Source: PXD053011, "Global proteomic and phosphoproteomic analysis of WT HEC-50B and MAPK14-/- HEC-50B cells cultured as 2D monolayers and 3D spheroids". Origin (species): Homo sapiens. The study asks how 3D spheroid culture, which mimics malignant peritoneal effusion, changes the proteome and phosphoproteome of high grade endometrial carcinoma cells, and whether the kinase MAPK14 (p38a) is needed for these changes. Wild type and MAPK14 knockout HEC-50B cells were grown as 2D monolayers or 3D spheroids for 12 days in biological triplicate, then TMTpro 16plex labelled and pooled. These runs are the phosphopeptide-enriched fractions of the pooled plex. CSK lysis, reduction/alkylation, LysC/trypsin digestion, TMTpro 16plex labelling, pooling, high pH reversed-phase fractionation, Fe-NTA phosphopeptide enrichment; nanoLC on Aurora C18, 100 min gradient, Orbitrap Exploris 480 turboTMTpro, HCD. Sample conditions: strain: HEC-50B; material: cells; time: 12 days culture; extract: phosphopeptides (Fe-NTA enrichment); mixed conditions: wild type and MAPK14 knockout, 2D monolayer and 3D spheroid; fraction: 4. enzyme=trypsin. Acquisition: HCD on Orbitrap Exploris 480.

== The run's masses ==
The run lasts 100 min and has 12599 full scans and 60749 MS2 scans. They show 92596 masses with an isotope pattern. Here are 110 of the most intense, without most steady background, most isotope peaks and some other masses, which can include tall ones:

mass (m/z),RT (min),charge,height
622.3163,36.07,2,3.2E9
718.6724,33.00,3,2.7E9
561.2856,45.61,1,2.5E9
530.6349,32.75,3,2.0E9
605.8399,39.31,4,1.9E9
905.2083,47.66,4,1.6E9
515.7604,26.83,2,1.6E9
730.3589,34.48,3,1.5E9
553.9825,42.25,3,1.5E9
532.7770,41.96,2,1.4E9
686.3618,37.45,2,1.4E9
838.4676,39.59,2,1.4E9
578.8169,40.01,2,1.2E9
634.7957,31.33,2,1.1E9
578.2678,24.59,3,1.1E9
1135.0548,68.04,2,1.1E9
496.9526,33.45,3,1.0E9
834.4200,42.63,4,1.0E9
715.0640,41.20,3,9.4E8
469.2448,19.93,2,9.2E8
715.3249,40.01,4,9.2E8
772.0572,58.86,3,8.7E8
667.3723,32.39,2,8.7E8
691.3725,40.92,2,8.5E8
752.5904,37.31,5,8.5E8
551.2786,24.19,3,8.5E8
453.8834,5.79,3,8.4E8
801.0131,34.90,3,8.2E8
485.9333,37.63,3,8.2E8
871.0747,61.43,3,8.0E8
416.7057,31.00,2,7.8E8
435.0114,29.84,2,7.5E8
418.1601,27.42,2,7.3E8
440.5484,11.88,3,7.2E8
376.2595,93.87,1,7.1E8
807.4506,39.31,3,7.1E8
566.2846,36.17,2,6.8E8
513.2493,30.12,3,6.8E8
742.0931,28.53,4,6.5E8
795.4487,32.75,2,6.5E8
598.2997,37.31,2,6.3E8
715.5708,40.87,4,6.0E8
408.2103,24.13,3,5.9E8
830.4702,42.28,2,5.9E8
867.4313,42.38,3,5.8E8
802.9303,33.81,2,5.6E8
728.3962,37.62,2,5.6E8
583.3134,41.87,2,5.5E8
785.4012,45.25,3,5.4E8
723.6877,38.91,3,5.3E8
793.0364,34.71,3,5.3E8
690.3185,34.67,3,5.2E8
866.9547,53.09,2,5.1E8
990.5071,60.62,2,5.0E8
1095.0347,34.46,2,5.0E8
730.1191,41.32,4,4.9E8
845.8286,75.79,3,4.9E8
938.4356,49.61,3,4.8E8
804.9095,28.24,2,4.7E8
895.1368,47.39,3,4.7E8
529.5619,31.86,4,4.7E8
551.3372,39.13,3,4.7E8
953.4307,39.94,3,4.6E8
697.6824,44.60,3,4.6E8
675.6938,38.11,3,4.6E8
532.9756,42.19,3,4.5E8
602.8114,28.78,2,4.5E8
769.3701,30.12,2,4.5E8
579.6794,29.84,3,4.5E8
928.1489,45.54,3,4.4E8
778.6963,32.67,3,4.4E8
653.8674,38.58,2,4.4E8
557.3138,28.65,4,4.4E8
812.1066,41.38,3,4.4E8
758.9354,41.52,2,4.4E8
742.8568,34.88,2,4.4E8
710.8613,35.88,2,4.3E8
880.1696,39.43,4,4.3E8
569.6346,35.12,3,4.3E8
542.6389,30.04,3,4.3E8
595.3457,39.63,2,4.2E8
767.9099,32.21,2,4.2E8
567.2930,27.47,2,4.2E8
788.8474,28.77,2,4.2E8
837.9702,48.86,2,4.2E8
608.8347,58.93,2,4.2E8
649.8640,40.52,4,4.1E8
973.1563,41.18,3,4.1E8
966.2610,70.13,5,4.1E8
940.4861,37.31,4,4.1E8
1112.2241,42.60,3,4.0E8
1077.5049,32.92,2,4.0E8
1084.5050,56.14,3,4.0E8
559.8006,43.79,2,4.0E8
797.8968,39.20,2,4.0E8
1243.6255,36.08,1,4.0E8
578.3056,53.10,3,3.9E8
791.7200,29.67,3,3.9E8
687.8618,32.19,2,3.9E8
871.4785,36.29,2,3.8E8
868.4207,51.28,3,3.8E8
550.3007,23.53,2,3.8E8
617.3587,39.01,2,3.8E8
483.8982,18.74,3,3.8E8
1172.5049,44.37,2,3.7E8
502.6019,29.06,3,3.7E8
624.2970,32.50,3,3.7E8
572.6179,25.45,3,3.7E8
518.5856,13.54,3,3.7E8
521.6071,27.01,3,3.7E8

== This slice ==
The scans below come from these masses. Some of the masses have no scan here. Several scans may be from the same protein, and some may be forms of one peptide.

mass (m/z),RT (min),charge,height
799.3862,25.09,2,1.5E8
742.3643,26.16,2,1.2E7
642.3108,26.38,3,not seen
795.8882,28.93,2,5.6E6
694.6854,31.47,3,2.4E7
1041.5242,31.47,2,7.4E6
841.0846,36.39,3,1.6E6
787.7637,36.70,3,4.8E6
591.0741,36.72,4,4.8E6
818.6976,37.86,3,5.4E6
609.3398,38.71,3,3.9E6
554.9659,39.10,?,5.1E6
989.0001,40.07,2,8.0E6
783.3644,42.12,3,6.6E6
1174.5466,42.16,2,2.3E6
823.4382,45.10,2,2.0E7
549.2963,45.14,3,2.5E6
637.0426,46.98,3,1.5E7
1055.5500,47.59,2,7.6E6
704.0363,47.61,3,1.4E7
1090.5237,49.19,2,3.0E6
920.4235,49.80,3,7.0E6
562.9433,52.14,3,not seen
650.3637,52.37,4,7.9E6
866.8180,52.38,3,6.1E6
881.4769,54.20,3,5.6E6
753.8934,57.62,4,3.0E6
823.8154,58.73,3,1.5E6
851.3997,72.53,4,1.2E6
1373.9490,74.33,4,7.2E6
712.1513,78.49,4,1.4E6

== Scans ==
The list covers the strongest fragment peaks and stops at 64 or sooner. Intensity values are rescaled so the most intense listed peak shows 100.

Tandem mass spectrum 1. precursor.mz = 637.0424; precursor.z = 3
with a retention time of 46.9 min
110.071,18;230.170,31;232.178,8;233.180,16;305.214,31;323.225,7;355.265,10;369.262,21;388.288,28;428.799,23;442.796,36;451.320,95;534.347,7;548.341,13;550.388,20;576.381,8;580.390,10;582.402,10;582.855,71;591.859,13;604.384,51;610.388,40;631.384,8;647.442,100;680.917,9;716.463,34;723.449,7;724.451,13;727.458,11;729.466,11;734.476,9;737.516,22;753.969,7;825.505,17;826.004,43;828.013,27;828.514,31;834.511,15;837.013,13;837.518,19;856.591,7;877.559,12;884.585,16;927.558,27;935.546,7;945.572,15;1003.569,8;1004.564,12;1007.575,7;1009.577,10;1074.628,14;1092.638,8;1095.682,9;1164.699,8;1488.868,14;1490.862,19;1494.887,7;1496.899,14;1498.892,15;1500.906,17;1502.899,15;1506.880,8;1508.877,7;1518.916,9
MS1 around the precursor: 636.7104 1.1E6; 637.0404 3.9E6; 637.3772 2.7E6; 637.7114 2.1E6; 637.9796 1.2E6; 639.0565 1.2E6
Interpretation: [+304.2071]-K[+304.2071]FPNS[+79.9663]PVK[+304.2071] (prob. 99%)
Peaks accounted for:
ion	m/z
y1 +K[+304.2071]	451.320
y2 +V	550.388
y3 +P	647.442
b1 +[+304.2071]-K[+304.2071]	737.516
b1++	369.262
b2 +F	884.585
b2++	442.796
b4 +PN	1095.682
b4++	548.341
y4-H3PO4	716.463
y6-H3PO4	927.558
y7-H3PO4	1074.628
b5-H3PO4	1164.699
b5-H3PO4++	582.855
b6-H3PO4++	631.384
b7-H3PO4++	680.917
a2	856.591
precursor-H3PO4+++	604.384
tag ion	305.214

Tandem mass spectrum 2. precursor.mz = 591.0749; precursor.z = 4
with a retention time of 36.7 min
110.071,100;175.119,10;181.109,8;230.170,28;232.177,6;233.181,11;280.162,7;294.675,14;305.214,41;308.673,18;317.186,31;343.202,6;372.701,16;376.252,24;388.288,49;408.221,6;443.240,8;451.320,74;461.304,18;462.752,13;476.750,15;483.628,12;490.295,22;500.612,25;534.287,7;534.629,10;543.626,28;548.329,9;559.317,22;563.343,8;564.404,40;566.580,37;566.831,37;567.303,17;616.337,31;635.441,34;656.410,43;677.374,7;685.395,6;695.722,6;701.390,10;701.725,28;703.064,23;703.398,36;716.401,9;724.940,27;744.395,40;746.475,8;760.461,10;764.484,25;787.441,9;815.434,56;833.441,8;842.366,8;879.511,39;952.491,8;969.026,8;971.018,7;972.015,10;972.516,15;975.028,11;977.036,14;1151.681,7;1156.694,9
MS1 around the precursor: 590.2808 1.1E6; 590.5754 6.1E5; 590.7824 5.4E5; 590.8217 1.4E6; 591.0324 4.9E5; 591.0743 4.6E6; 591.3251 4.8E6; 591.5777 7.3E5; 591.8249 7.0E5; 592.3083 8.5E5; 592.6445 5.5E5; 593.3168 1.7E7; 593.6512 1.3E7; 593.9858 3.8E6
Interpretation: [+304.2071]-ANS[+79.9663]GQAHK[+304.2071]DEALK[+304.2071] (prob. 99%)
Peaks accounted for:
ion	m/z
y1 +K[+304.2071]	451.320
y2 +L	564.404
y3 +A	635.441
y4 +E	764.484
y5 +D	879.511
y6++ +K[+304.2071]	656.410
y7++ +H	724.940
y7+++	483.628
y8++ +A	760.461
b1 +[+304.2071]-A	376.252
b2 +N	490.295
b5 +S[+79.9663]GQ	842.366
y4-H2O	746.475
b3-H3PO4	559.317
b4-H3PO4	616.337
b5-H3PO4	744.395
b6-H3PO4	815.434
b7-H3PO4	952.491
b7-H3PO4++	476.750
precursor-H3PO4++++	566.580
internal-HK[+304.2071]D	685.395
Imm-H	110.071
tag ion	305.214
precursor-H3PO4++++ iso1	566.831

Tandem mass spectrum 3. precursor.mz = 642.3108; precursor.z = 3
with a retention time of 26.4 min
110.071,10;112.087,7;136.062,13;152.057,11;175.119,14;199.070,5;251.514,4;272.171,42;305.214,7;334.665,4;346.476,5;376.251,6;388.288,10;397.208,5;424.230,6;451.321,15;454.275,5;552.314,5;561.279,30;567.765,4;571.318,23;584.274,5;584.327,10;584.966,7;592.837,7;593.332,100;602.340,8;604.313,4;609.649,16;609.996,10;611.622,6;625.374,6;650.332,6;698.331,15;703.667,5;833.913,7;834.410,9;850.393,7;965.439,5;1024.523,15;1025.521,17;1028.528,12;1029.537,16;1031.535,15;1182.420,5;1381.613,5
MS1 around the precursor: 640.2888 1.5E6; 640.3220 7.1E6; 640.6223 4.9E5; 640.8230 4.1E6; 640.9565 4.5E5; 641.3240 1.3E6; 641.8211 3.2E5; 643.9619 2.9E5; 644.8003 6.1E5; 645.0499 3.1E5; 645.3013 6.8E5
Interpretation: no reliable match

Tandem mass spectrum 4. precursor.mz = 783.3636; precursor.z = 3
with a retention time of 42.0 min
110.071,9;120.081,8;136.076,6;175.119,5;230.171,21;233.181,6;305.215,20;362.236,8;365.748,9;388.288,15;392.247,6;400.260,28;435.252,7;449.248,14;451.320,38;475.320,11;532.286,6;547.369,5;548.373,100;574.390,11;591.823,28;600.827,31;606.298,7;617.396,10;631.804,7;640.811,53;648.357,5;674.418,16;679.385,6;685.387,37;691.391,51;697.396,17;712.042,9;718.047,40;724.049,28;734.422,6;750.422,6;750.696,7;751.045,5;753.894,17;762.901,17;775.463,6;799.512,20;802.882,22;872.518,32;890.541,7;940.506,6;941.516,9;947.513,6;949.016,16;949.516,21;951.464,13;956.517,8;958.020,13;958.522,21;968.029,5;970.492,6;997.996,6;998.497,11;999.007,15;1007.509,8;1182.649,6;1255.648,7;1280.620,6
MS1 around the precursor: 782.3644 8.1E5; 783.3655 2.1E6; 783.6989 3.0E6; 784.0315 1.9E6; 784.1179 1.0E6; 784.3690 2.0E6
Interpretation: [+304.2071]-GIVRS[+79.9663]PC[+57.0215]GS[+79.9663]PTGS[+79.9663]PK[+304.2071] (prob. 98%)
Peaks accounted for:
ion	m/z
y1 +K[+304.2071]	451.320
y2 +P	548.373
y6	970.492
b1 +[+304.2071]-G	362.236
b2 +I	475.320
b3 +V	574.390
b4++ +R	365.748
b5++ +S[+79.9663]	449.248
b8++ +PC[+57.0215]G	606.298
y3-H3PO4	617.396
y4-H3PO4	674.418
y5-H3PO4	775.463
y6-H3PO4	872.518
b5-H3PO4	799.512
b5-H3PO4++	400.260
b9-H3PO4	1280.620
b9-H3PO4++	640.811
tag ion	305.215

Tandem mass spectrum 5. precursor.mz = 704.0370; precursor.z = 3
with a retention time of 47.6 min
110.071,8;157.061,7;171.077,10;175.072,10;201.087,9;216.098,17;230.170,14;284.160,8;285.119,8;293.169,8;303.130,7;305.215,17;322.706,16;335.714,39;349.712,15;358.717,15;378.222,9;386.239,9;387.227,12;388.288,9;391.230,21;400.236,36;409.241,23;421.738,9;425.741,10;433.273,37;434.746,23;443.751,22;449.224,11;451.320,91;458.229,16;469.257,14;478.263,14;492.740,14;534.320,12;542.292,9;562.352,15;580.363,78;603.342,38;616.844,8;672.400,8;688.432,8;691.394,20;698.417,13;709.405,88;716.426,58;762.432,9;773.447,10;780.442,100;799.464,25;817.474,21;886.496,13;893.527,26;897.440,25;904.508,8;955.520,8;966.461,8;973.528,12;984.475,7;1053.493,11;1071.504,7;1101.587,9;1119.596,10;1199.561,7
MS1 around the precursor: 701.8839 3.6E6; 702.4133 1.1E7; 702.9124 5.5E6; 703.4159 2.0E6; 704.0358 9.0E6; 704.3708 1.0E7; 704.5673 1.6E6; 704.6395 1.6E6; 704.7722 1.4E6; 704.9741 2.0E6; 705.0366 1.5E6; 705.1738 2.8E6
Interpretation: [+304.2071]-QTS[+79.9663]LTSSQLAEEK[+304.2071] (prob. 98%)
Peaks accounted for:
ion	m/z
y1 +K[+304.2071]	451.320
y2 +E	580.363
y3 +E	709.405
y4 +A	780.442
y5 +L	893.527
b1 +[+304.2071]-Q	433.273
b2 +T	534.320
y2-H2O	562.352
y3-H2O	691.394
y4-H2O	762.432
b3-H3PO4	603.342
b4-H3PO4	716.426
b5-H3PO4	817.474
b5-H2O	897.440
b6-H3PO4	904.508
b6-H2O	984.475
b7-H2O	1071.504
b8-H3PO4	1119.596
b8-H2O	1199.561
internal-SS-H2O	157.061
internal-SS	175.072
internal-AE	201.087
internal-SQ	216.098
internal-SSQ-H2O	285.119
internal-SSQ	303.130
tag ion	305.215

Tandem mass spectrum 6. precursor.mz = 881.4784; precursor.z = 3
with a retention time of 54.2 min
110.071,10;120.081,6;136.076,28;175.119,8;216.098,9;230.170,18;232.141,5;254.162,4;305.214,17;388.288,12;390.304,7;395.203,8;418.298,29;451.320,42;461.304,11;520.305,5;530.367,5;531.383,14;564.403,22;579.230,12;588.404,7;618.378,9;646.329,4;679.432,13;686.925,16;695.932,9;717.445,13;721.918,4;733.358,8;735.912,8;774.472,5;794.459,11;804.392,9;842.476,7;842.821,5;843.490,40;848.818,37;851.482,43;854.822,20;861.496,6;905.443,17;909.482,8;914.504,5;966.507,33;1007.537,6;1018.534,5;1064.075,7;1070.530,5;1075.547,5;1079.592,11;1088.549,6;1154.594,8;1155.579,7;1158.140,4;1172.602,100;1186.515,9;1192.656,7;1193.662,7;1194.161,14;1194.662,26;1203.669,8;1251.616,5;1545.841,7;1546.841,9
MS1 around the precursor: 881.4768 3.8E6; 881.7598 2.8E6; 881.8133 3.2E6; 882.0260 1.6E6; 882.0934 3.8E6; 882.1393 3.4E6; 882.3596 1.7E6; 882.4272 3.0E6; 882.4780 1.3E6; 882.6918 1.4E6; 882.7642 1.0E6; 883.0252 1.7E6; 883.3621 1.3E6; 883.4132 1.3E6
Interpretation: [+304.2071]-LLGEGS[+79.9663]PK[+304.2071]PGITASSNVNGR (prob. 99%)
Peaks accounted for:
ion	m/z
y1 +R	175.119
y2 +G	232.141
y6	646.329
y7 +S	733.358
y8 +A	804.392
y9 +T	905.443
y10 +I	1018.534
y11 +G	1075.547
y12 +P	1172.602
y14++ +PK[+304.2071]	851.482
b1 +[+304.2071]-L	418.298
b2 +L	531.383
b3 +G	588.404
b4 +E	717.445
b5 +G	774.472
b8++ +S[+79.9663]PK[+304.2071]	735.912
y12-H2O	1154.594
y12-NH3	1155.579
y14-H2O++	842.476
y16-H3PO4++	914.504
y18-H3PO4++	1007.537
y19-H3PO4++	1064.075
b6-H3PO4	843.490
b8-H3PO4++	686.925
a1	390.304
precursor-H3PO4+++	848.818
tag ion	305.214

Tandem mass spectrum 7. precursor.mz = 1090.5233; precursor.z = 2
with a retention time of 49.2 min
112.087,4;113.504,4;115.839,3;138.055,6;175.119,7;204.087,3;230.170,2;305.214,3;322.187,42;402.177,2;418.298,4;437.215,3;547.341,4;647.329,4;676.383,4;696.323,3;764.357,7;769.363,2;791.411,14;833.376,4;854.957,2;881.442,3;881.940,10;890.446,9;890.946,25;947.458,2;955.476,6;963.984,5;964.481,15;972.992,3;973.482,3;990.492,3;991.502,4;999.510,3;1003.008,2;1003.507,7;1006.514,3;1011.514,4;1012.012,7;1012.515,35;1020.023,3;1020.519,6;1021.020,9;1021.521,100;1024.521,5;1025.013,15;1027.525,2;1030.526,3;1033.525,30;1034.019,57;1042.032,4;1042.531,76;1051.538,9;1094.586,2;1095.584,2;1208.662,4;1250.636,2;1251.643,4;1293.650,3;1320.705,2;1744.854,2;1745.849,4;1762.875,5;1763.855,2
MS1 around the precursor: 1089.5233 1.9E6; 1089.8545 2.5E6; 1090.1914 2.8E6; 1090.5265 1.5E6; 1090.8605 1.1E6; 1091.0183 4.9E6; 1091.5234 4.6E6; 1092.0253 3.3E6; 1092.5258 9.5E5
Interpretation: unassigned

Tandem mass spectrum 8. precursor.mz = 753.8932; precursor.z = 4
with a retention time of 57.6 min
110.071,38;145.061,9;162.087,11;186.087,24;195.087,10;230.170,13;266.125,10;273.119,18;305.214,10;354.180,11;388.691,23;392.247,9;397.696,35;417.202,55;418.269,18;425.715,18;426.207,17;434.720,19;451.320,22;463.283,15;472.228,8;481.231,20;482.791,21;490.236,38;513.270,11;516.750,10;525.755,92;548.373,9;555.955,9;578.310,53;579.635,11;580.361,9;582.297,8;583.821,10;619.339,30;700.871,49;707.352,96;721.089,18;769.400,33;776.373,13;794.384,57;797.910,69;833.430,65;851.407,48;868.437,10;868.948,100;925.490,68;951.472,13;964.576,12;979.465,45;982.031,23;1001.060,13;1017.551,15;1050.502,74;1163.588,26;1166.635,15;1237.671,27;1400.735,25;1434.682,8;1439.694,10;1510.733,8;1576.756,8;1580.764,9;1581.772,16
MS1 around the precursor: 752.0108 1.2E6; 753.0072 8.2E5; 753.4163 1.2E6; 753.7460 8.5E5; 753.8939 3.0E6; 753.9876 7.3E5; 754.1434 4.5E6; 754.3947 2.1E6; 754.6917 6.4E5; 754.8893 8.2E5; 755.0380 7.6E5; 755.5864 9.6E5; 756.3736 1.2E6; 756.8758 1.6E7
Interpretation: [+304.2071]-SADESGQALLAAGHYASDEVREK[+304.2071] (prob. 99%)
Peaks accounted for:
ion	m/z
y1 +K[+304.2071]	451.320
y2 +E	580.361
y4++ +VR	418.269
y5 +E	964.576
y5++	482.791
y7 +SD	1166.635
y7++	583.821
y8 +A	1237.671
y8++	619.339
y9 +Y	1400.735
y9++	700.871
y10++ +H	769.400
y10+++	513.270
y11++ +G	797.910
y12++ +A	833.430
y12+++	555.955
y13++ +A	868.948
y13+++	579.635
y14++ +L	925.490
y15++ +L	982.031
y16++ +A	1017.551
b1 +[+304.2071]-S	392.247
b2 +A	463.283
b3 +D	578.310
b4 +E	707.352
b5 +S	794.384
b6 +G	851.407
b7 +Q	979.465
b8 +A	1050.502
b9 +L	1163.588
b5-H2O	776.373
a7	951.472
internal-SG	145.061
internal-GQ	186.087
internal-GH	195.087
internal-AGH	266.125
internal-SGQ	273.119
Imm-H	110.071
tag ion	305.214

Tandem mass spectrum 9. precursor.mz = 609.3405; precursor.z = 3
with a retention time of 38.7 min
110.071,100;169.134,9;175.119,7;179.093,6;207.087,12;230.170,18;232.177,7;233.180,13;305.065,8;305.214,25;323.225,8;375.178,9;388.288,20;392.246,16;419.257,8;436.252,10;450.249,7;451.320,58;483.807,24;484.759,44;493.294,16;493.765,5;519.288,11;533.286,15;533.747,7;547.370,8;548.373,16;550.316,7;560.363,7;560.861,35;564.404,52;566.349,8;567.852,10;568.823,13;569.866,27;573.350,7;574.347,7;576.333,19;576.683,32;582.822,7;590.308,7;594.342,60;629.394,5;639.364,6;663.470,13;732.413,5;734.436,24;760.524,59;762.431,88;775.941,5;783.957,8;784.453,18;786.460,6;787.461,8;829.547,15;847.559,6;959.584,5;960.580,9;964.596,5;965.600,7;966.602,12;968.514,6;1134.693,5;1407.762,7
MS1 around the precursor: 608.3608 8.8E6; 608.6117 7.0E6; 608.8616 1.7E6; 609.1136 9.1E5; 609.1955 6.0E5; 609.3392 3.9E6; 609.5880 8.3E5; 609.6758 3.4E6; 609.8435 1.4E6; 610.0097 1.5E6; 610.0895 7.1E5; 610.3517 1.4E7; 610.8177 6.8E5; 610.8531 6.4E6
Interpretation: [+304.2071]-STTPAHS[+79.9663]PVLK[+304.2071] (prob. 99%)
Peaks accounted for:
ion	m/z
y1 +K[+304.2071]	451.320
y2 +L	564.404
y3 +V	663.470
y4 +P	760.524
b1 +[+304.2071]-S	392.246
b2 +T	493.294
b3 +T	594.342
b5 +PA	762.431
b6++ +H	450.249
b7++ +S[+79.9663]	533.747
y5-H3PO4	829.547
y6-H3PO4	966.602
y6-H3PO4++	483.807
y8-H3PO4	1134.693
y8-H3PO4++	567.852
b3-H2O	576.333
b7-H3PO4	968.514
b7-H3PO4++	484.759
b8-H3PO4++	533.286
b9-H3PO4++	582.822
b10-H3PO4++	639.364
a3	566.349
a5	734.436
precursor-H3PO4+++	576.683
internal-HS[+79.9663]	305.065
Imm-H	110.071
tag ion	305.214

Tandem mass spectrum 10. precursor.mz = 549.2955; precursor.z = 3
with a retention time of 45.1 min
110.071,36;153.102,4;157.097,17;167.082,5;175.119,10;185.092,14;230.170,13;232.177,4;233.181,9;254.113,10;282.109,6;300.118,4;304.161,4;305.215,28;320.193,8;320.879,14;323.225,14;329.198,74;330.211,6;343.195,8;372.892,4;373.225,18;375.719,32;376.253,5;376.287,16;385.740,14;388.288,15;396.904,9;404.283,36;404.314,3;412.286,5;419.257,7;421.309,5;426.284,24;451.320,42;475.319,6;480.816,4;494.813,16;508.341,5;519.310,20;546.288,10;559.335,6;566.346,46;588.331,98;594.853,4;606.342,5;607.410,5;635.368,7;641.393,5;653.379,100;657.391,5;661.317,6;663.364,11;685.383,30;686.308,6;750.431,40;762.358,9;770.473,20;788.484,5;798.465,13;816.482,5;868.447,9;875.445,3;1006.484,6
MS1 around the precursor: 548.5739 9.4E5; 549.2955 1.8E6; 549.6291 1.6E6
Interpretation: [+304.2071]-VDS[+79.9663]PLPSDK[+304.2071] (prob. 99%)
Peaks accounted for:
ion	m/z
y1 +K[+304.2071]	451.320
y2 +D	566.346
y3 +S	653.379
y4 +P	750.431
y4++	375.719
b1 +[+304.2071]-V	404.283
b2 +D	519.310
b3 +S[+79.9663]	686.308
y3-H2O	635.368
b3-H3PO4	588.331
b4-H3PO4	685.383
b5-H3PO4	798.465
a1	376.287
internal-PS-CO	157.097
internal-PS-H2O	167.082
internal-PS	185.092
internal-PSD-H2O	282.109
internal-PSD	300.118
tag ion	305.215

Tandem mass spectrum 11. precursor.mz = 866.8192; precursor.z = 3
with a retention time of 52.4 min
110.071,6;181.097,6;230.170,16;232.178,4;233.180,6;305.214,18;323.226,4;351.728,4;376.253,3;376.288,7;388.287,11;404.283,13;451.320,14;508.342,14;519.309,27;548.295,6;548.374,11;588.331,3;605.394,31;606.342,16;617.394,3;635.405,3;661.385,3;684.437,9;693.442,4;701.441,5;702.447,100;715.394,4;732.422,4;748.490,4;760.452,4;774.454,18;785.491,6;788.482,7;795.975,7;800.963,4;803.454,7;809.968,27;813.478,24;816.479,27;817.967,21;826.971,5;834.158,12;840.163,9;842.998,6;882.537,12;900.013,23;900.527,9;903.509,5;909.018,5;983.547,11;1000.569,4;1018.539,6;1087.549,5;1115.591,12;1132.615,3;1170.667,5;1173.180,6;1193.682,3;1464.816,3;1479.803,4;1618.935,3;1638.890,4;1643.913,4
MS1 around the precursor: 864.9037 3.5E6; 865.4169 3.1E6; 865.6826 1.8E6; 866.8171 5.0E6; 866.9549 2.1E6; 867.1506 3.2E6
Against scan 10, the neutral mass is about 952.57 Da heavier. The peaks in common include scan 10's b1, b2 and y1.
Interpretation: [+304.2071]-VDSPLPSDK[+304.2071]APT[+79.9663]PPGK[+304.2071] (prob. 99%)
Peaks accounted for:
ion	m/z
y1 +K[+304.2071]	451.320
y2 +G	508.342
y3 +P	605.394
y4 +P	702.447
y4++	351.728
b1 +[+304.2071]-V	404.283
b2 +D	519.309
b3 +S	606.342
b5 +PL	816.479
b7 +PS	1000.569
b8 +D	1115.591
b9++ +K[+304.2071]	774.454
b10 +A	1618.935
b10++	809.968
y4-H2O	684.437
y5-H3PO4	785.491
y6-H3PO4	882.537
y8-H3PO4++	693.442
y11-H3PO4++	842.998
b3-H2O	588.331
b10-H2O++	800.963
b12-H3PO4++	900.013
a1	376.288
a5	788.482
precursor-H3PO4+++	834.158
internal-PSDK[+304.2071]	732.422
internal-PSDK[+304.2071]A	803.454
tag ion	305.214

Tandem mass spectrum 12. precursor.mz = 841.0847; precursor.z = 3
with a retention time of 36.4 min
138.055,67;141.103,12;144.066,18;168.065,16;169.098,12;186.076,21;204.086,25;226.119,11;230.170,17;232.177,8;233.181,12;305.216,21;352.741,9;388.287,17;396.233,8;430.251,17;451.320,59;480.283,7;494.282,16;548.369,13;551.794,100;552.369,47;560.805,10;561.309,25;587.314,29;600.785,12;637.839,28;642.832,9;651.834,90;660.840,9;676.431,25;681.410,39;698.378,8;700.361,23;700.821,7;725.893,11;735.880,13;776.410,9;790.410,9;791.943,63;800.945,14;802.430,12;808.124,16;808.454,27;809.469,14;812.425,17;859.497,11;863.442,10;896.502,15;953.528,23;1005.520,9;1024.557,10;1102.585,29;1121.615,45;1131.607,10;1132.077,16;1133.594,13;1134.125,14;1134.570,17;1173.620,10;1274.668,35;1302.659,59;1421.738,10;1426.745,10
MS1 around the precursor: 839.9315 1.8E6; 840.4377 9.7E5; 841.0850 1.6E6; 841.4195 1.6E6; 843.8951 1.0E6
Interpretation: [+304.2071]-RSELS[+79.9663]QDAEPAGSQETK[+304.2071] (prob. 95%)
Peaks accounted for:
ion	m/z
y1 +K[+304.2071]	451.320
y2 +T	552.369
y3 +E	681.410
y4 +Q	809.469
y5 +S	896.502
y6 +G	953.528
y7 +A	1024.557
y8 +P	1121.615
y8++	561.309
b7++	600.785
b9++ +AE	700.821
y4-H2O++	396.233
b5-H3PO4	859.497
b5-H3PO4++	430.251
b6-H3PO4++	494.282
b7-H3PO4	1102.585
b7-H3PO4++	551.794
b8-H3PO4	1173.620
b8-H3PO4++	587.314
b9-H3PO4	1302.659
b9-H3PO4++	651.834
b10-H3PO4++	700.361
b11-H3PO4++	735.880
internal-PA-CO	141.103
internal-PA	169.098
internal-PAG	226.119
tag ion	305.216

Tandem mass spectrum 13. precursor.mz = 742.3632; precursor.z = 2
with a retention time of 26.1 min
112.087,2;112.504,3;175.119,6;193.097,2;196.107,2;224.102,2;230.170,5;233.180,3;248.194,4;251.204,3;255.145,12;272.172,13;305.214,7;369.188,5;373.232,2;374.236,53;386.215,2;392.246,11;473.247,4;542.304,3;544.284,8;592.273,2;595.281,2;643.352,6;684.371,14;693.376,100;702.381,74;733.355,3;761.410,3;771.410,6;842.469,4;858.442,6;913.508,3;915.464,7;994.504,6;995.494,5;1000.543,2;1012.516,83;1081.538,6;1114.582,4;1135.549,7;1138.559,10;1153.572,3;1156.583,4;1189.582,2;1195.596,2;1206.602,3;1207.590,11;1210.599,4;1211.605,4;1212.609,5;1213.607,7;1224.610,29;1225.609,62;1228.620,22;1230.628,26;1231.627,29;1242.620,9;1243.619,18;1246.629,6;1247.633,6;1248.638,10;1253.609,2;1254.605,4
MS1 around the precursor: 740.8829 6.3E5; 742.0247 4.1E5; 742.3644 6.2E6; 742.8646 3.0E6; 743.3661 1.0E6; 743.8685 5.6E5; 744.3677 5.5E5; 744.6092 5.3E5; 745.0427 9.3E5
Interpretation: [+304.2071]-S[+79.9663]PGSQVASNPR (prob. 99%)
Peaks accounted for:
ion	m/z
y1 +R	175.119
y2 +P	272.172
y3 +N	386.215
y4 +S	473.247
y5 +A	544.284
y6 +V	643.352
y7 +Q	771.410
y8 +S	858.442
y9 +G	915.464
y10 +P	1012.516
y2-NH3	255.145
y3-NH3	369.188
y10-H2O	994.504
y10-NH3	995.494
b6-H3PO4	842.469
b7-H3PO4	913.508
b8-H3PO4	1000.543
b9-H3PO4	1114.582
precursor-H3PO4++	693.376
precursor-H2O++	733.355
Imm-R-NH3	112.087
tag ion	305.214

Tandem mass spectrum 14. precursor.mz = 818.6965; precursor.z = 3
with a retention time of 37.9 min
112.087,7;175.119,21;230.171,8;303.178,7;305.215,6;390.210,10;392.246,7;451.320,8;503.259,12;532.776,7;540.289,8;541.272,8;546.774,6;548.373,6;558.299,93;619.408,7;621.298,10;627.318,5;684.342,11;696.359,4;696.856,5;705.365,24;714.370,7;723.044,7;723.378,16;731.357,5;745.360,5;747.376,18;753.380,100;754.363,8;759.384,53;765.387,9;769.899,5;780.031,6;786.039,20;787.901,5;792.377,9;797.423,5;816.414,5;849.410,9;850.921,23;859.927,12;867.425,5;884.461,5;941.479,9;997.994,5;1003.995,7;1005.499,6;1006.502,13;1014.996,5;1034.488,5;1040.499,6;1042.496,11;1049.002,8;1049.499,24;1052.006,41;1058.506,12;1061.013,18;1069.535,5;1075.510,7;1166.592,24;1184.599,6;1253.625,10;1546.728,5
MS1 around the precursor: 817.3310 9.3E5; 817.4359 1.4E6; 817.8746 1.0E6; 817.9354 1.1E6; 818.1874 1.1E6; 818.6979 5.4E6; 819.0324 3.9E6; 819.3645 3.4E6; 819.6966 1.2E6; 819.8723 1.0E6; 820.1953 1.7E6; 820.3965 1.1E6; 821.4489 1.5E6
Interpretation: [+304.2071]-SC[+57.0215]S[+79.9663]IDRSPGAGSLGS[+79.9663]PASQR (prob. 80%); [+304.2071]-S[+79.9663]C[+57.0215]SIDRSPGAGSLGS[+79.9663]PASQR (prob. 15%)
These differ only in where the modification sits.
Peaks accounted for (top candidate):
ion	m/z
y1 +R	175.119
y2 +Q	303.178
y3 +S	390.210
y5 +PA	558.299
b1 +[+304.2071]-S	392.246
y5-H2O	540.289
y5-NH3	541.272
y6-H3PO4	627.318
y7-H3PO4	684.342
y8-H3PO4	797.423
y9-H3PO4	884.461
y10-H3PO4	941.479
y12-H3PO4	1069.535
y13-H3PO4	1166.592
y14-H3PO4	1253.625
y15-H3PO4++	705.365
b3-H3PO4	621.298
b5-H3PO4	849.410
b6-H3PO4++	503.259
b7-H3PO4++	546.774
b12-H3PO4++	731.357
b13-H3PO4++	787.901
b14-H3PO4++	816.414
precursor-H3PO4+++	786.039
Imm-R-NH3	112.087
tag ion	305.215

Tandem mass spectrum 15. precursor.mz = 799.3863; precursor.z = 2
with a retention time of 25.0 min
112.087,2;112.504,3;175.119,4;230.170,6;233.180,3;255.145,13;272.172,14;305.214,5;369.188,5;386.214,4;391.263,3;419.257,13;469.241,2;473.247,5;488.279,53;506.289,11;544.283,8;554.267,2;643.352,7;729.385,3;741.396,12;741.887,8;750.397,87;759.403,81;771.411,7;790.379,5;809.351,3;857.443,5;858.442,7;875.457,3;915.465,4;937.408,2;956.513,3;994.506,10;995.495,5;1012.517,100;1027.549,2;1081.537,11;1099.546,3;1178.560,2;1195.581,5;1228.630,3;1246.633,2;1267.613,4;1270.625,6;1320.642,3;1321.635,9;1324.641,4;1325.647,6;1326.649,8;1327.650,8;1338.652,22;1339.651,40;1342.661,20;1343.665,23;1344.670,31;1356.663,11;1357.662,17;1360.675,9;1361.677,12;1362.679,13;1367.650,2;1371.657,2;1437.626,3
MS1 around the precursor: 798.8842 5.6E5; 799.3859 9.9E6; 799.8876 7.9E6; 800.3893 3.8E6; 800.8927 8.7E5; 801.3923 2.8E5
Relative to scan 13, this peptide measures about 114.05 Da heavier. The peaks in common include that scan's y3, y4, y5, y6, y7, y8, y9 and y10.
Interpretation: [+304.2071]-NS[+79.9663]PGSQVASNPR (prob. 99%)
Peaks accounted for:
ion	m/z
y1 +R	175.119
y2 +P	272.172
y3 +N	386.214
y4 +S	473.247
y5 +A	544.283
y6 +V	643.352
y7 +Q	771.411
y8 +S	858.442
y9 +G	915.465
y10 +P	1012.517
b1 +[+304.2071]-N	419.257
y2-NH3	255.145
y3-NH3	369.188
y10-H2O	994.506
y10-NH3	995.495
y11-H3PO4	1081.537
b2-H3PO4	488.279
b5-H3PO4	729.385
b5-H2O	809.351
b6-H3PO4	857.443
b6-H2O	937.408
b7-H3PO4	956.513
b8-H3PO4	1027.549
b10-H3PO4	1228.630
a1	391.263
precursor-H3PO4++	750.397
precursor-H2O++	790.379
internal-PGSQV	469.241
Imm-R-NH3	112.087
tag ion	305.214

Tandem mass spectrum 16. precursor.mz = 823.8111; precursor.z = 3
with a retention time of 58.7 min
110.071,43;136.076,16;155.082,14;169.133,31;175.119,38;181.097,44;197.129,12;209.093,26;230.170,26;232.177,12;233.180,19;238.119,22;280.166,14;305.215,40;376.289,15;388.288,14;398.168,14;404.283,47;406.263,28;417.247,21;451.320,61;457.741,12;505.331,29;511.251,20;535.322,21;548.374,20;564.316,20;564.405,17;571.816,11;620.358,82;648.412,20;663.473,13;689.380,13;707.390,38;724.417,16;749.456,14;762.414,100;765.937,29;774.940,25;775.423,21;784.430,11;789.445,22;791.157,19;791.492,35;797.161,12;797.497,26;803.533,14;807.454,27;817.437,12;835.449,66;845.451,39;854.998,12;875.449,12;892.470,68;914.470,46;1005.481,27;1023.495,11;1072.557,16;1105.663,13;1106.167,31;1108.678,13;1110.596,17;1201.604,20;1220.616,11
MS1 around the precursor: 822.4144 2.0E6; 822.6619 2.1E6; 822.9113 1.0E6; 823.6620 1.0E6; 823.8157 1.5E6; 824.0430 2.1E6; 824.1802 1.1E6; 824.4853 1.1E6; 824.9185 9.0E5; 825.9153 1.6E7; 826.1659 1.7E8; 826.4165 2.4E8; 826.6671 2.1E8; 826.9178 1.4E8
Interpretation: [+304.2071]-VMLTTAGGTK[+304.2071]GT[+79.9663]VIK[+304.2071] (prob. 50%); [+304.2071]-VMLTT[+79.9663]AGGTK[+304.2071]GTVIK[+304.2071] (prob. 30%); [+304.2071]-VMLTTAGGT[+79.9663]K[+304.2071]GTVIK[+304.2071] (prob. 5%)
These differ only in where the modification sits.
Peaks accounted for (top candidate):
ion	m/z
y1 +K[+304.2071]	451.320
y2 +I	564.405
y3 +V	663.473
b1 +[+304.2071]-V	404.283
b2 +M	535.322
b3 +L	648.412
b4 +T	749.456
y5-H3PO4	803.533
b12-H3PO4++	854.998
a1	376.289
precursor-H3PO4+++	791.157
tag ion	305.215
precursor-H3PO4+++ iso1	791.492

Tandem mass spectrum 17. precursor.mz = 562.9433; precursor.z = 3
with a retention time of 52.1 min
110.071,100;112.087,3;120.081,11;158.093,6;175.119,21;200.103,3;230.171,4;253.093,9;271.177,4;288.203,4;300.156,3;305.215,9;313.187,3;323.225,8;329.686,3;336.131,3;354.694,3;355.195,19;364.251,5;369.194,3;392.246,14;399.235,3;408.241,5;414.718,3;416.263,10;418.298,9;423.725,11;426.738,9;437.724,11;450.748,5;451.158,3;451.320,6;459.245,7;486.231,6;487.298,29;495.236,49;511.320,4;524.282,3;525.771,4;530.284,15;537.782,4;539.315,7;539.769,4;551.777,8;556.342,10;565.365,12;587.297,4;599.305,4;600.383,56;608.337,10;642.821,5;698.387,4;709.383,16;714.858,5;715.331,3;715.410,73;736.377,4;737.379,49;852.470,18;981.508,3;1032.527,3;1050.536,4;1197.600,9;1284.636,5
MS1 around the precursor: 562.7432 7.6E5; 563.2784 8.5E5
Interpretation: [+304.2071]-SFS[+79.9663]EHDLAQLR (prob. 99%)
Peaks accounted for:
ion	m/z
y1 +R	175.119
y2 +L	288.203
y3 +Q	416.263
y4 +A	487.298
y5 +L	600.383
y6 +D	715.410
y7 +H	852.470
y7++	426.738
y8 +E	981.508
b1 +[+304.2071]-S	392.246
b2 +F	539.315
y1-NH3	158.093
y2-NH3	271.177
y3-NH3	399.235
y6-NH3	698.387
y9-H3PO4	1050.536
y9-H3PO4++	525.771
y10-H3PO4	1197.600
y10-H3PO4++	599.305
b3-H3PO4	608.337
b4-H3PO4	737.379
b5-H3PO4++	437.724
b6-H3PO4++	495.236
b7-H3PO4++	551.777
b8-H3PO4++	587.297
a1	364.251
a2	511.320
precursor-H3PO4+++	530.284
internal-AQ	200.103
internal-HD	253.093
internal-DLA	300.156
internal-LAQ	313.187
Imm-H	110.071
Imm-R-NH3	112.087
Imm-F	120.081
tag ion	305.215

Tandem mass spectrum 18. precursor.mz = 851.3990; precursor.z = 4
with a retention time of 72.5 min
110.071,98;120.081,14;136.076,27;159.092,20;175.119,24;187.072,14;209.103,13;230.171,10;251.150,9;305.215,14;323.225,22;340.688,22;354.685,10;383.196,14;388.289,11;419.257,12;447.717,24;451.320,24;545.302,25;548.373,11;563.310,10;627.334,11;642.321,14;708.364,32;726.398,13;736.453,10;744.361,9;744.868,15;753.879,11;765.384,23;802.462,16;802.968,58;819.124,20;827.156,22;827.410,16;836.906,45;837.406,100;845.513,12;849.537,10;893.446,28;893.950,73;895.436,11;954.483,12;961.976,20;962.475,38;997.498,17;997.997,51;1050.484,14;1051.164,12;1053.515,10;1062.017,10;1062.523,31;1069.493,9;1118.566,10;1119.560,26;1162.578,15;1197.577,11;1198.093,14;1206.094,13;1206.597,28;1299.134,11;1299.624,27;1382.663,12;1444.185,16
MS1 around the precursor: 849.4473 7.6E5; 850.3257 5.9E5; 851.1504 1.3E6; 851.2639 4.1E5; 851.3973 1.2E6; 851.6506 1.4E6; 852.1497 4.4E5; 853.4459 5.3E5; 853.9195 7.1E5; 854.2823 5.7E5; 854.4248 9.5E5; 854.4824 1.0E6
Interpretation: [+304.2071]-NGS[+79.9663]YGESSLEAHIWQEEEEVVQANRR at M+1 (prob. 85%)
Peaks accounted for:
ion	m/z
y1 +R	175.119
y13++	836.906
y14++ +I	893.446
y15++ +H	961.976
y16++ +A	997.498
y17++ +E	1062.017
y18++ +L	1118.566
b1 +[+304.2071]-N	419.257
y5-NH3	627.334
y6-NH3	726.398
b3-H3PO4	545.302
b4-H3PO4	708.364
b5-H3PO4	765.384
Imm-H	110.071
Imm-Y	136.076
Imm-W	159.092
tag ion	305.215
y13++ iso1	837.406
y14++ iso1	893.950
y15++ iso1	962.475
y16++ iso1	997.997
y17++ iso1	1062.523

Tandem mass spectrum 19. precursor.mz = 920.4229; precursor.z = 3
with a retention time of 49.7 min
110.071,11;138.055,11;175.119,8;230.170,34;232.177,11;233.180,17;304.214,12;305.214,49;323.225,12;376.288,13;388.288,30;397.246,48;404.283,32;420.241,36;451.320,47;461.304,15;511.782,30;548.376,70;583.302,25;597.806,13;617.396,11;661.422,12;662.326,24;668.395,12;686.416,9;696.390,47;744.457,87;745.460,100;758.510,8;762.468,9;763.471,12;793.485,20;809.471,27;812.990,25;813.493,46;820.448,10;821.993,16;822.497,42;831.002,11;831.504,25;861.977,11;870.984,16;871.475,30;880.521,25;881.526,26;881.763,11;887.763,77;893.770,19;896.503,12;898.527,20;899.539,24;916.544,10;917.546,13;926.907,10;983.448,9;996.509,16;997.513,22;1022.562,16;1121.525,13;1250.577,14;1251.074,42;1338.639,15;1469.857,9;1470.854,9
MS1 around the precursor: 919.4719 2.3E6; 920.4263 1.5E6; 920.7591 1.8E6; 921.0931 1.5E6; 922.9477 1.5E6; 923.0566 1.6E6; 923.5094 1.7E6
Interpretation: [+304.2071]-DYLLSES[+79.9663]EDEGDNDGERK[+304.2071] (prob. 90%); [+304.2071]-DYLLS[+79.9663]ESEDEGDNDGERK[+304.2071] (prob. 10%)
These differ only in where the modification sits.
Peaks accounted for (top candidate):
ion	m/z
y1 +K[+304.2071]	451.320
y2++ +R	304.214
y4 +GE	793.485
y4++	397.246
y6 +ND	1022.562
y6++	511.782
y8++ +GD	597.806
y9++ +E	662.326
b1 +[+304.2071]-D	420.241
b2 +Y	583.302
b3 +L	696.390
b4 +L	809.471
b5 +S	896.503
y14-H3PO4++	926.907
y15-H3PO4++	983.448
y17-H3PO4++	1121.525
b9-H3PO4	1338.639
a3	668.395
precursor-H3PO4+++	887.763
tag ion	305.214

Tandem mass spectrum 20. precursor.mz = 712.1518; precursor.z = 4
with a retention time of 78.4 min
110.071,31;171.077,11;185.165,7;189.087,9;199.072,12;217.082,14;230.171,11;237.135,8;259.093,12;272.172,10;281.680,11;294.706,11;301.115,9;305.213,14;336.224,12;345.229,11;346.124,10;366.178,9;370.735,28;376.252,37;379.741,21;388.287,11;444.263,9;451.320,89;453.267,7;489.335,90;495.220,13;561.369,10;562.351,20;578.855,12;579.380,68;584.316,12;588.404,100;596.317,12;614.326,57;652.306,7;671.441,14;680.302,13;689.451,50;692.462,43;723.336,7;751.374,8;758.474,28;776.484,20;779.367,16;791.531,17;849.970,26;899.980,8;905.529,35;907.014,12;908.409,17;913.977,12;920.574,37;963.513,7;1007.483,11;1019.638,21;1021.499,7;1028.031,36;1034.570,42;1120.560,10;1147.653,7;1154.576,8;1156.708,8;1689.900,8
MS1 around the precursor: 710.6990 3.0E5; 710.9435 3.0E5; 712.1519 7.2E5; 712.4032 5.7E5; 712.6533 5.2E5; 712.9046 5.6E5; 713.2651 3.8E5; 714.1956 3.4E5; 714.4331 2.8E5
Interpretation: [+304.2071]-AIVTSEELGQDLEHVEVLQK[+304.2071] (prob. 99%)
Peaks accounted for:
ion	m/z
y1 +K[+304.2071]	451.320
y2 +Q	579.380
y3 +L	692.462
y4 +V	791.531
y5 +E	920.574
y6 +V	1019.638
y7 +H	1156.708
y7++	578.855
y12++	849.970
b1 +[+304.2071]-A	376.252
b2 +I	489.335
b3 +V	588.404
b4 +T	689.451
b5 +S	776.484
b6 +E	905.529
b7 +E	1034.570
b8 +L	1147.653
b13	1689.900
b14++ +H	913.977
b15++ +V	963.513
b16++ +E	1028.031
y2-H2O	561.369
y2-NH3	562.351
y2-NH3++	281.680
b4-H2O	671.441
b5-H2O	758.474
internal-TS-H2O	171.077
internal-TS	189.087
internal-SE-H2O	199.072
internal-SE	217.082
internal-HV	237.135
internal-EE	259.093
internal-GQD	301.115
internal-SEE	346.124
internal-EHV	366.178
internal-DLEH	495.220
Imm-H	110.071
tag ion	305.213

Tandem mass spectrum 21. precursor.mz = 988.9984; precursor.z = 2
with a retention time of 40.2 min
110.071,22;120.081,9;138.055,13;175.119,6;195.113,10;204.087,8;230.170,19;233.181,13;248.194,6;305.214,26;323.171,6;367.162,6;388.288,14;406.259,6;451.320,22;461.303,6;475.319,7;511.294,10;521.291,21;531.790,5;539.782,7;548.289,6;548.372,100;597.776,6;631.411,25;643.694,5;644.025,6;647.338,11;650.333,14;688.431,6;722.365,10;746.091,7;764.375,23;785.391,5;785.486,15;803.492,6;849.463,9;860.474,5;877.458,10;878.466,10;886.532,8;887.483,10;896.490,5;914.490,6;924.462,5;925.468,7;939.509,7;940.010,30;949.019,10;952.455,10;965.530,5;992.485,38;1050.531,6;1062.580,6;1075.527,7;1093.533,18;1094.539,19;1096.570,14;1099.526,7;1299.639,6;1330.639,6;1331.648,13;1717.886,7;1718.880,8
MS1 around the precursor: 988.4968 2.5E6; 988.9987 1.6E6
Interpretation: [+304.2071]-DTEQVDNWM[+15.9949]SK[+304.2071] (prob. 65%)
Peaks accounted for:
ion	m/z
y1 +K[+304.2071]	451.320
b2 +[+304.2071]-DT	521.291
b3 +E	650.333
b5 +QV	877.458
b6 +D	992.485
a5	849.463
tag ion	305.214
b5 iso1	878.466

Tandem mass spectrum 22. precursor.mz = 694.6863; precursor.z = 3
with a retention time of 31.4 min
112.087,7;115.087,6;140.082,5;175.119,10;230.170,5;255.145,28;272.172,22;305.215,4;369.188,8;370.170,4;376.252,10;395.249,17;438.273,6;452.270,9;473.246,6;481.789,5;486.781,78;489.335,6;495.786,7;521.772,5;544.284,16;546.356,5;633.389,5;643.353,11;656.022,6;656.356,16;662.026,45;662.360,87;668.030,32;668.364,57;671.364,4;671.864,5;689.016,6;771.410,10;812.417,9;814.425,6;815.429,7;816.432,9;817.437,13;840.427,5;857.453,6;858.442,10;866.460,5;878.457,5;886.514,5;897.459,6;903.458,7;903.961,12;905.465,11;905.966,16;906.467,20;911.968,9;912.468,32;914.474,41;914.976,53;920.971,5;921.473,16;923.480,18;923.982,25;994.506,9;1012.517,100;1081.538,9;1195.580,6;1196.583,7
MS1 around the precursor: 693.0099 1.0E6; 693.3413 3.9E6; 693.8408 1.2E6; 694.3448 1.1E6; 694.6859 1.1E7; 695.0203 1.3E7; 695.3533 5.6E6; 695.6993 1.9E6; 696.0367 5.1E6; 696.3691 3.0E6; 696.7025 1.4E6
Against scan 15, this peptide measures about 484.28 Da heavier. Recurring here: that scan's y1, y2, y4, y5, y6, y7, y8 and y10.
Interpretation: [+304.2071]-ALGSRNS[+79.9663]PGSQVASNPR (prob. 99%)
Peaks accounted for:
ion	m/z
y1 +R	175.119
y2 +P	272.172
y4 +SN	473.246
y5 +A	544.284
y6 +V	643.353
y7 +Q	771.410
y8 +S	858.442
y10 +PG	1012.517
b1 +[+304.2071]-A	376.252
b2 +L	489.335
b3 +G	546.356
b4 +S	633.389
b5++ +R	395.249
b6++ +N	452.270
y2-NH3	255.145
y3-NH3	369.188
y8-H2O	840.427
y9-H2O	897.459
y10-H2O	994.506
y11-H3PO4	1081.538
y12-H3PO4	1195.580
b6-NH3	886.514
b7-H3PO4++	486.781
b11-H3PO4++	671.364
precursor-H3PO4+++	662.026
precursor-NH3+++	689.016
internal-PGSQ	370.170
Imm-R-NH3	112.087
tag ion	305.215
precursor-H3PO4+++ iso1	662.360
b11-H3PO4++ iso1	671.864
y12-H3PO4 iso1	1196.583

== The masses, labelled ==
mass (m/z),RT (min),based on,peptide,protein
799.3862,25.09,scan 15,[+304.2071]-NS[+79.9663]PGSQVASNPR,XRN2
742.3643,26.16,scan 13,[+304.2071]-S[+79.9663]PGSQVASNPR,XRN2
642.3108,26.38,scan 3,not assigned,-
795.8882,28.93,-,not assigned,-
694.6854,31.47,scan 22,[+304.2071]-ALGSRNS[+79.9663]PGSQVASNPR,XRN2
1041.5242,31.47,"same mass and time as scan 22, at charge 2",[+304.2071]-ALGSRNS[+79.9663]PGSQVASNPR,XRN2
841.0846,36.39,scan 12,[+304.2071]-RSELS[+79.9663]QDAEPAGSQETK[+304.2071],UTP14A
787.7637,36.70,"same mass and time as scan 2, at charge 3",[+304.2071]-ANS[+79.9663]GQAHK[+304.2071]DEALK[+304.2071],AMOTL1
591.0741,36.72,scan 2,[+304.2071]-ANS[+79.9663]GQAHK[+304.2071]DEALK[+304.2071],AMOTL1
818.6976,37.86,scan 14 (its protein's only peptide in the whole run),[+304.2071]-SC[+57.0215]S[+79.9663]IDRSPGAGSLGS[+79.9663]PASQR (site uncertain),LIMK1 (rests on one peptide)
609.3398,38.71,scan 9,[+304.2071]-STTPAHS[+79.9663]PVLK[+304.2071],AMOTL1
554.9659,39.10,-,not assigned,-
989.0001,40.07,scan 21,[+304.2071]-DTEQVDNWM[+15.9949]SK[+304.2071] (uncertain),"SPTAN1, if the peptide is right"
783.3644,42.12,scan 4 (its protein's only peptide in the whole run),[+304.2071]-GIVRS[+79.9663]PC[+57.0215]GS[+79.9663]PTGS[+79.9663]PK[+304.2071],CBLB (rests on one peptide)
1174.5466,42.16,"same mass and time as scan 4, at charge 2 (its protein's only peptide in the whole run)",[+304.2071]-GIVRS[+79.9663]PC[+57.0215]GS[+79.9663]PTGS[+79.9663]PK[+304.2071],CBLB (rests on one peptide)
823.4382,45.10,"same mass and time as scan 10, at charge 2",[+304.2071]-VDS[+79.9663]PLPSDK[+304.2071],TMEM115
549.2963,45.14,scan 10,[+304.2071]-VDS[+79.9663]PLPSDK[+304.2071],TMEM115
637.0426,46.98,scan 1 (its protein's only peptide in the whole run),[+304.2071]-K[+304.2071]FPNS[+79.9663]PVK[+304.2071],TUT4 (rests on one peptide)
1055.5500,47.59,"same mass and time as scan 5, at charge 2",[+304.2071]-QTS[+79.9663]LTSSQLAEEK[+304.2071],AMOTL1
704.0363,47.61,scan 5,[+304.2071]-QTS[+79.9663]LTSSQLAEEK[+304.2071],AMOTL1
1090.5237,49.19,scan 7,not assigned,-
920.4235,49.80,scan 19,[+304.2071]-DYLLSES[+79.9663]EDEGDNDGERK[+304.2071] (site uncertain),UTP14A
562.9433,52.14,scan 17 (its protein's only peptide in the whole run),[+304.2071]-SFS[+79.9663]EHDLAQLR,SPIRE2 (rests on one peptide)
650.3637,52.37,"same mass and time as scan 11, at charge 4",[+304.2071]-VDSPLPSDK[+304.2071]APT[+79.9663]PPGK[+304.2071],TMEM115
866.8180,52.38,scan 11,[+304.2071]-VDSPLPSDK[+304.2071]APT[+79.9663]PPGK[+304.2071],TMEM115
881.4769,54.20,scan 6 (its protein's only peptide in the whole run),[+304.2071]-LLGEGS[+79.9663]PK[+304.2071]PGITASSNVNGR,CBLB (rests on one peptide)
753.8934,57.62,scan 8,[+304.2071]-SADESGQALLAAGHYASDEVREK[+304.2071],SPTAN1
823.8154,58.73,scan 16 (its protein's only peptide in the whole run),[+304.2071]-VMLTTAGGTK[+304.2071]GT[+79.9663]VIK[+304.2071] (site uncertain),MYO6 (rests on one peptide)
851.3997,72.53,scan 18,[+304.2071]-NGS[+79.9663]YGESSLEAHIWQEEEEVVQANRR at M+1,AMOTL1
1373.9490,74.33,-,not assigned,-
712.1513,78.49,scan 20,[+304.2071]-AIVTSEELGQDLEHVEVLQK[+304.2071],SPTAN1

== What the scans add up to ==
- Scans 2, 5, 9 and 18: 4 peptides of Angiomotin-like protein 1 (AMOTL1, Q8IY63). These scans cover residues 239-251, 722-747, 807-819 and 900-910 of its 956 residues.
- Scans 4 and 6: 2 peptides of E3 ubiquitin-protein ligase CBL-B (CBLB, Q13191). These scans cover residues 517-531 and 609-628 of its 982 residues.
- Scans 8 and 20: 2 peptides of Spectrin alpha chain, non-erythrocytic 1 (SPTAN1, Q13813). These scans cover residues 170-189 and 419-441 of its 2472 residues. Scan 21 may belong here too.
- Scans 10 and 11: 2 peptides of Transmembrane protein 115 (TMEM115, Q12893). These scans cover residues 318-333 of its 351 residues.
- Scans 12 and 19: 2 peptides of U3 small nucleolar RNA-associated protein 14 homolog A (UTP14A, Q9BVJ6). These scans cover residues 25-42 and 433-449 of its 771 residues.
- Scans 13, 15 and 22: 3 peptides of 5'-3' exoribonuclease 2 (XRN2, Q9H0D6). These scans cover residues 442-458 of its 950 residues.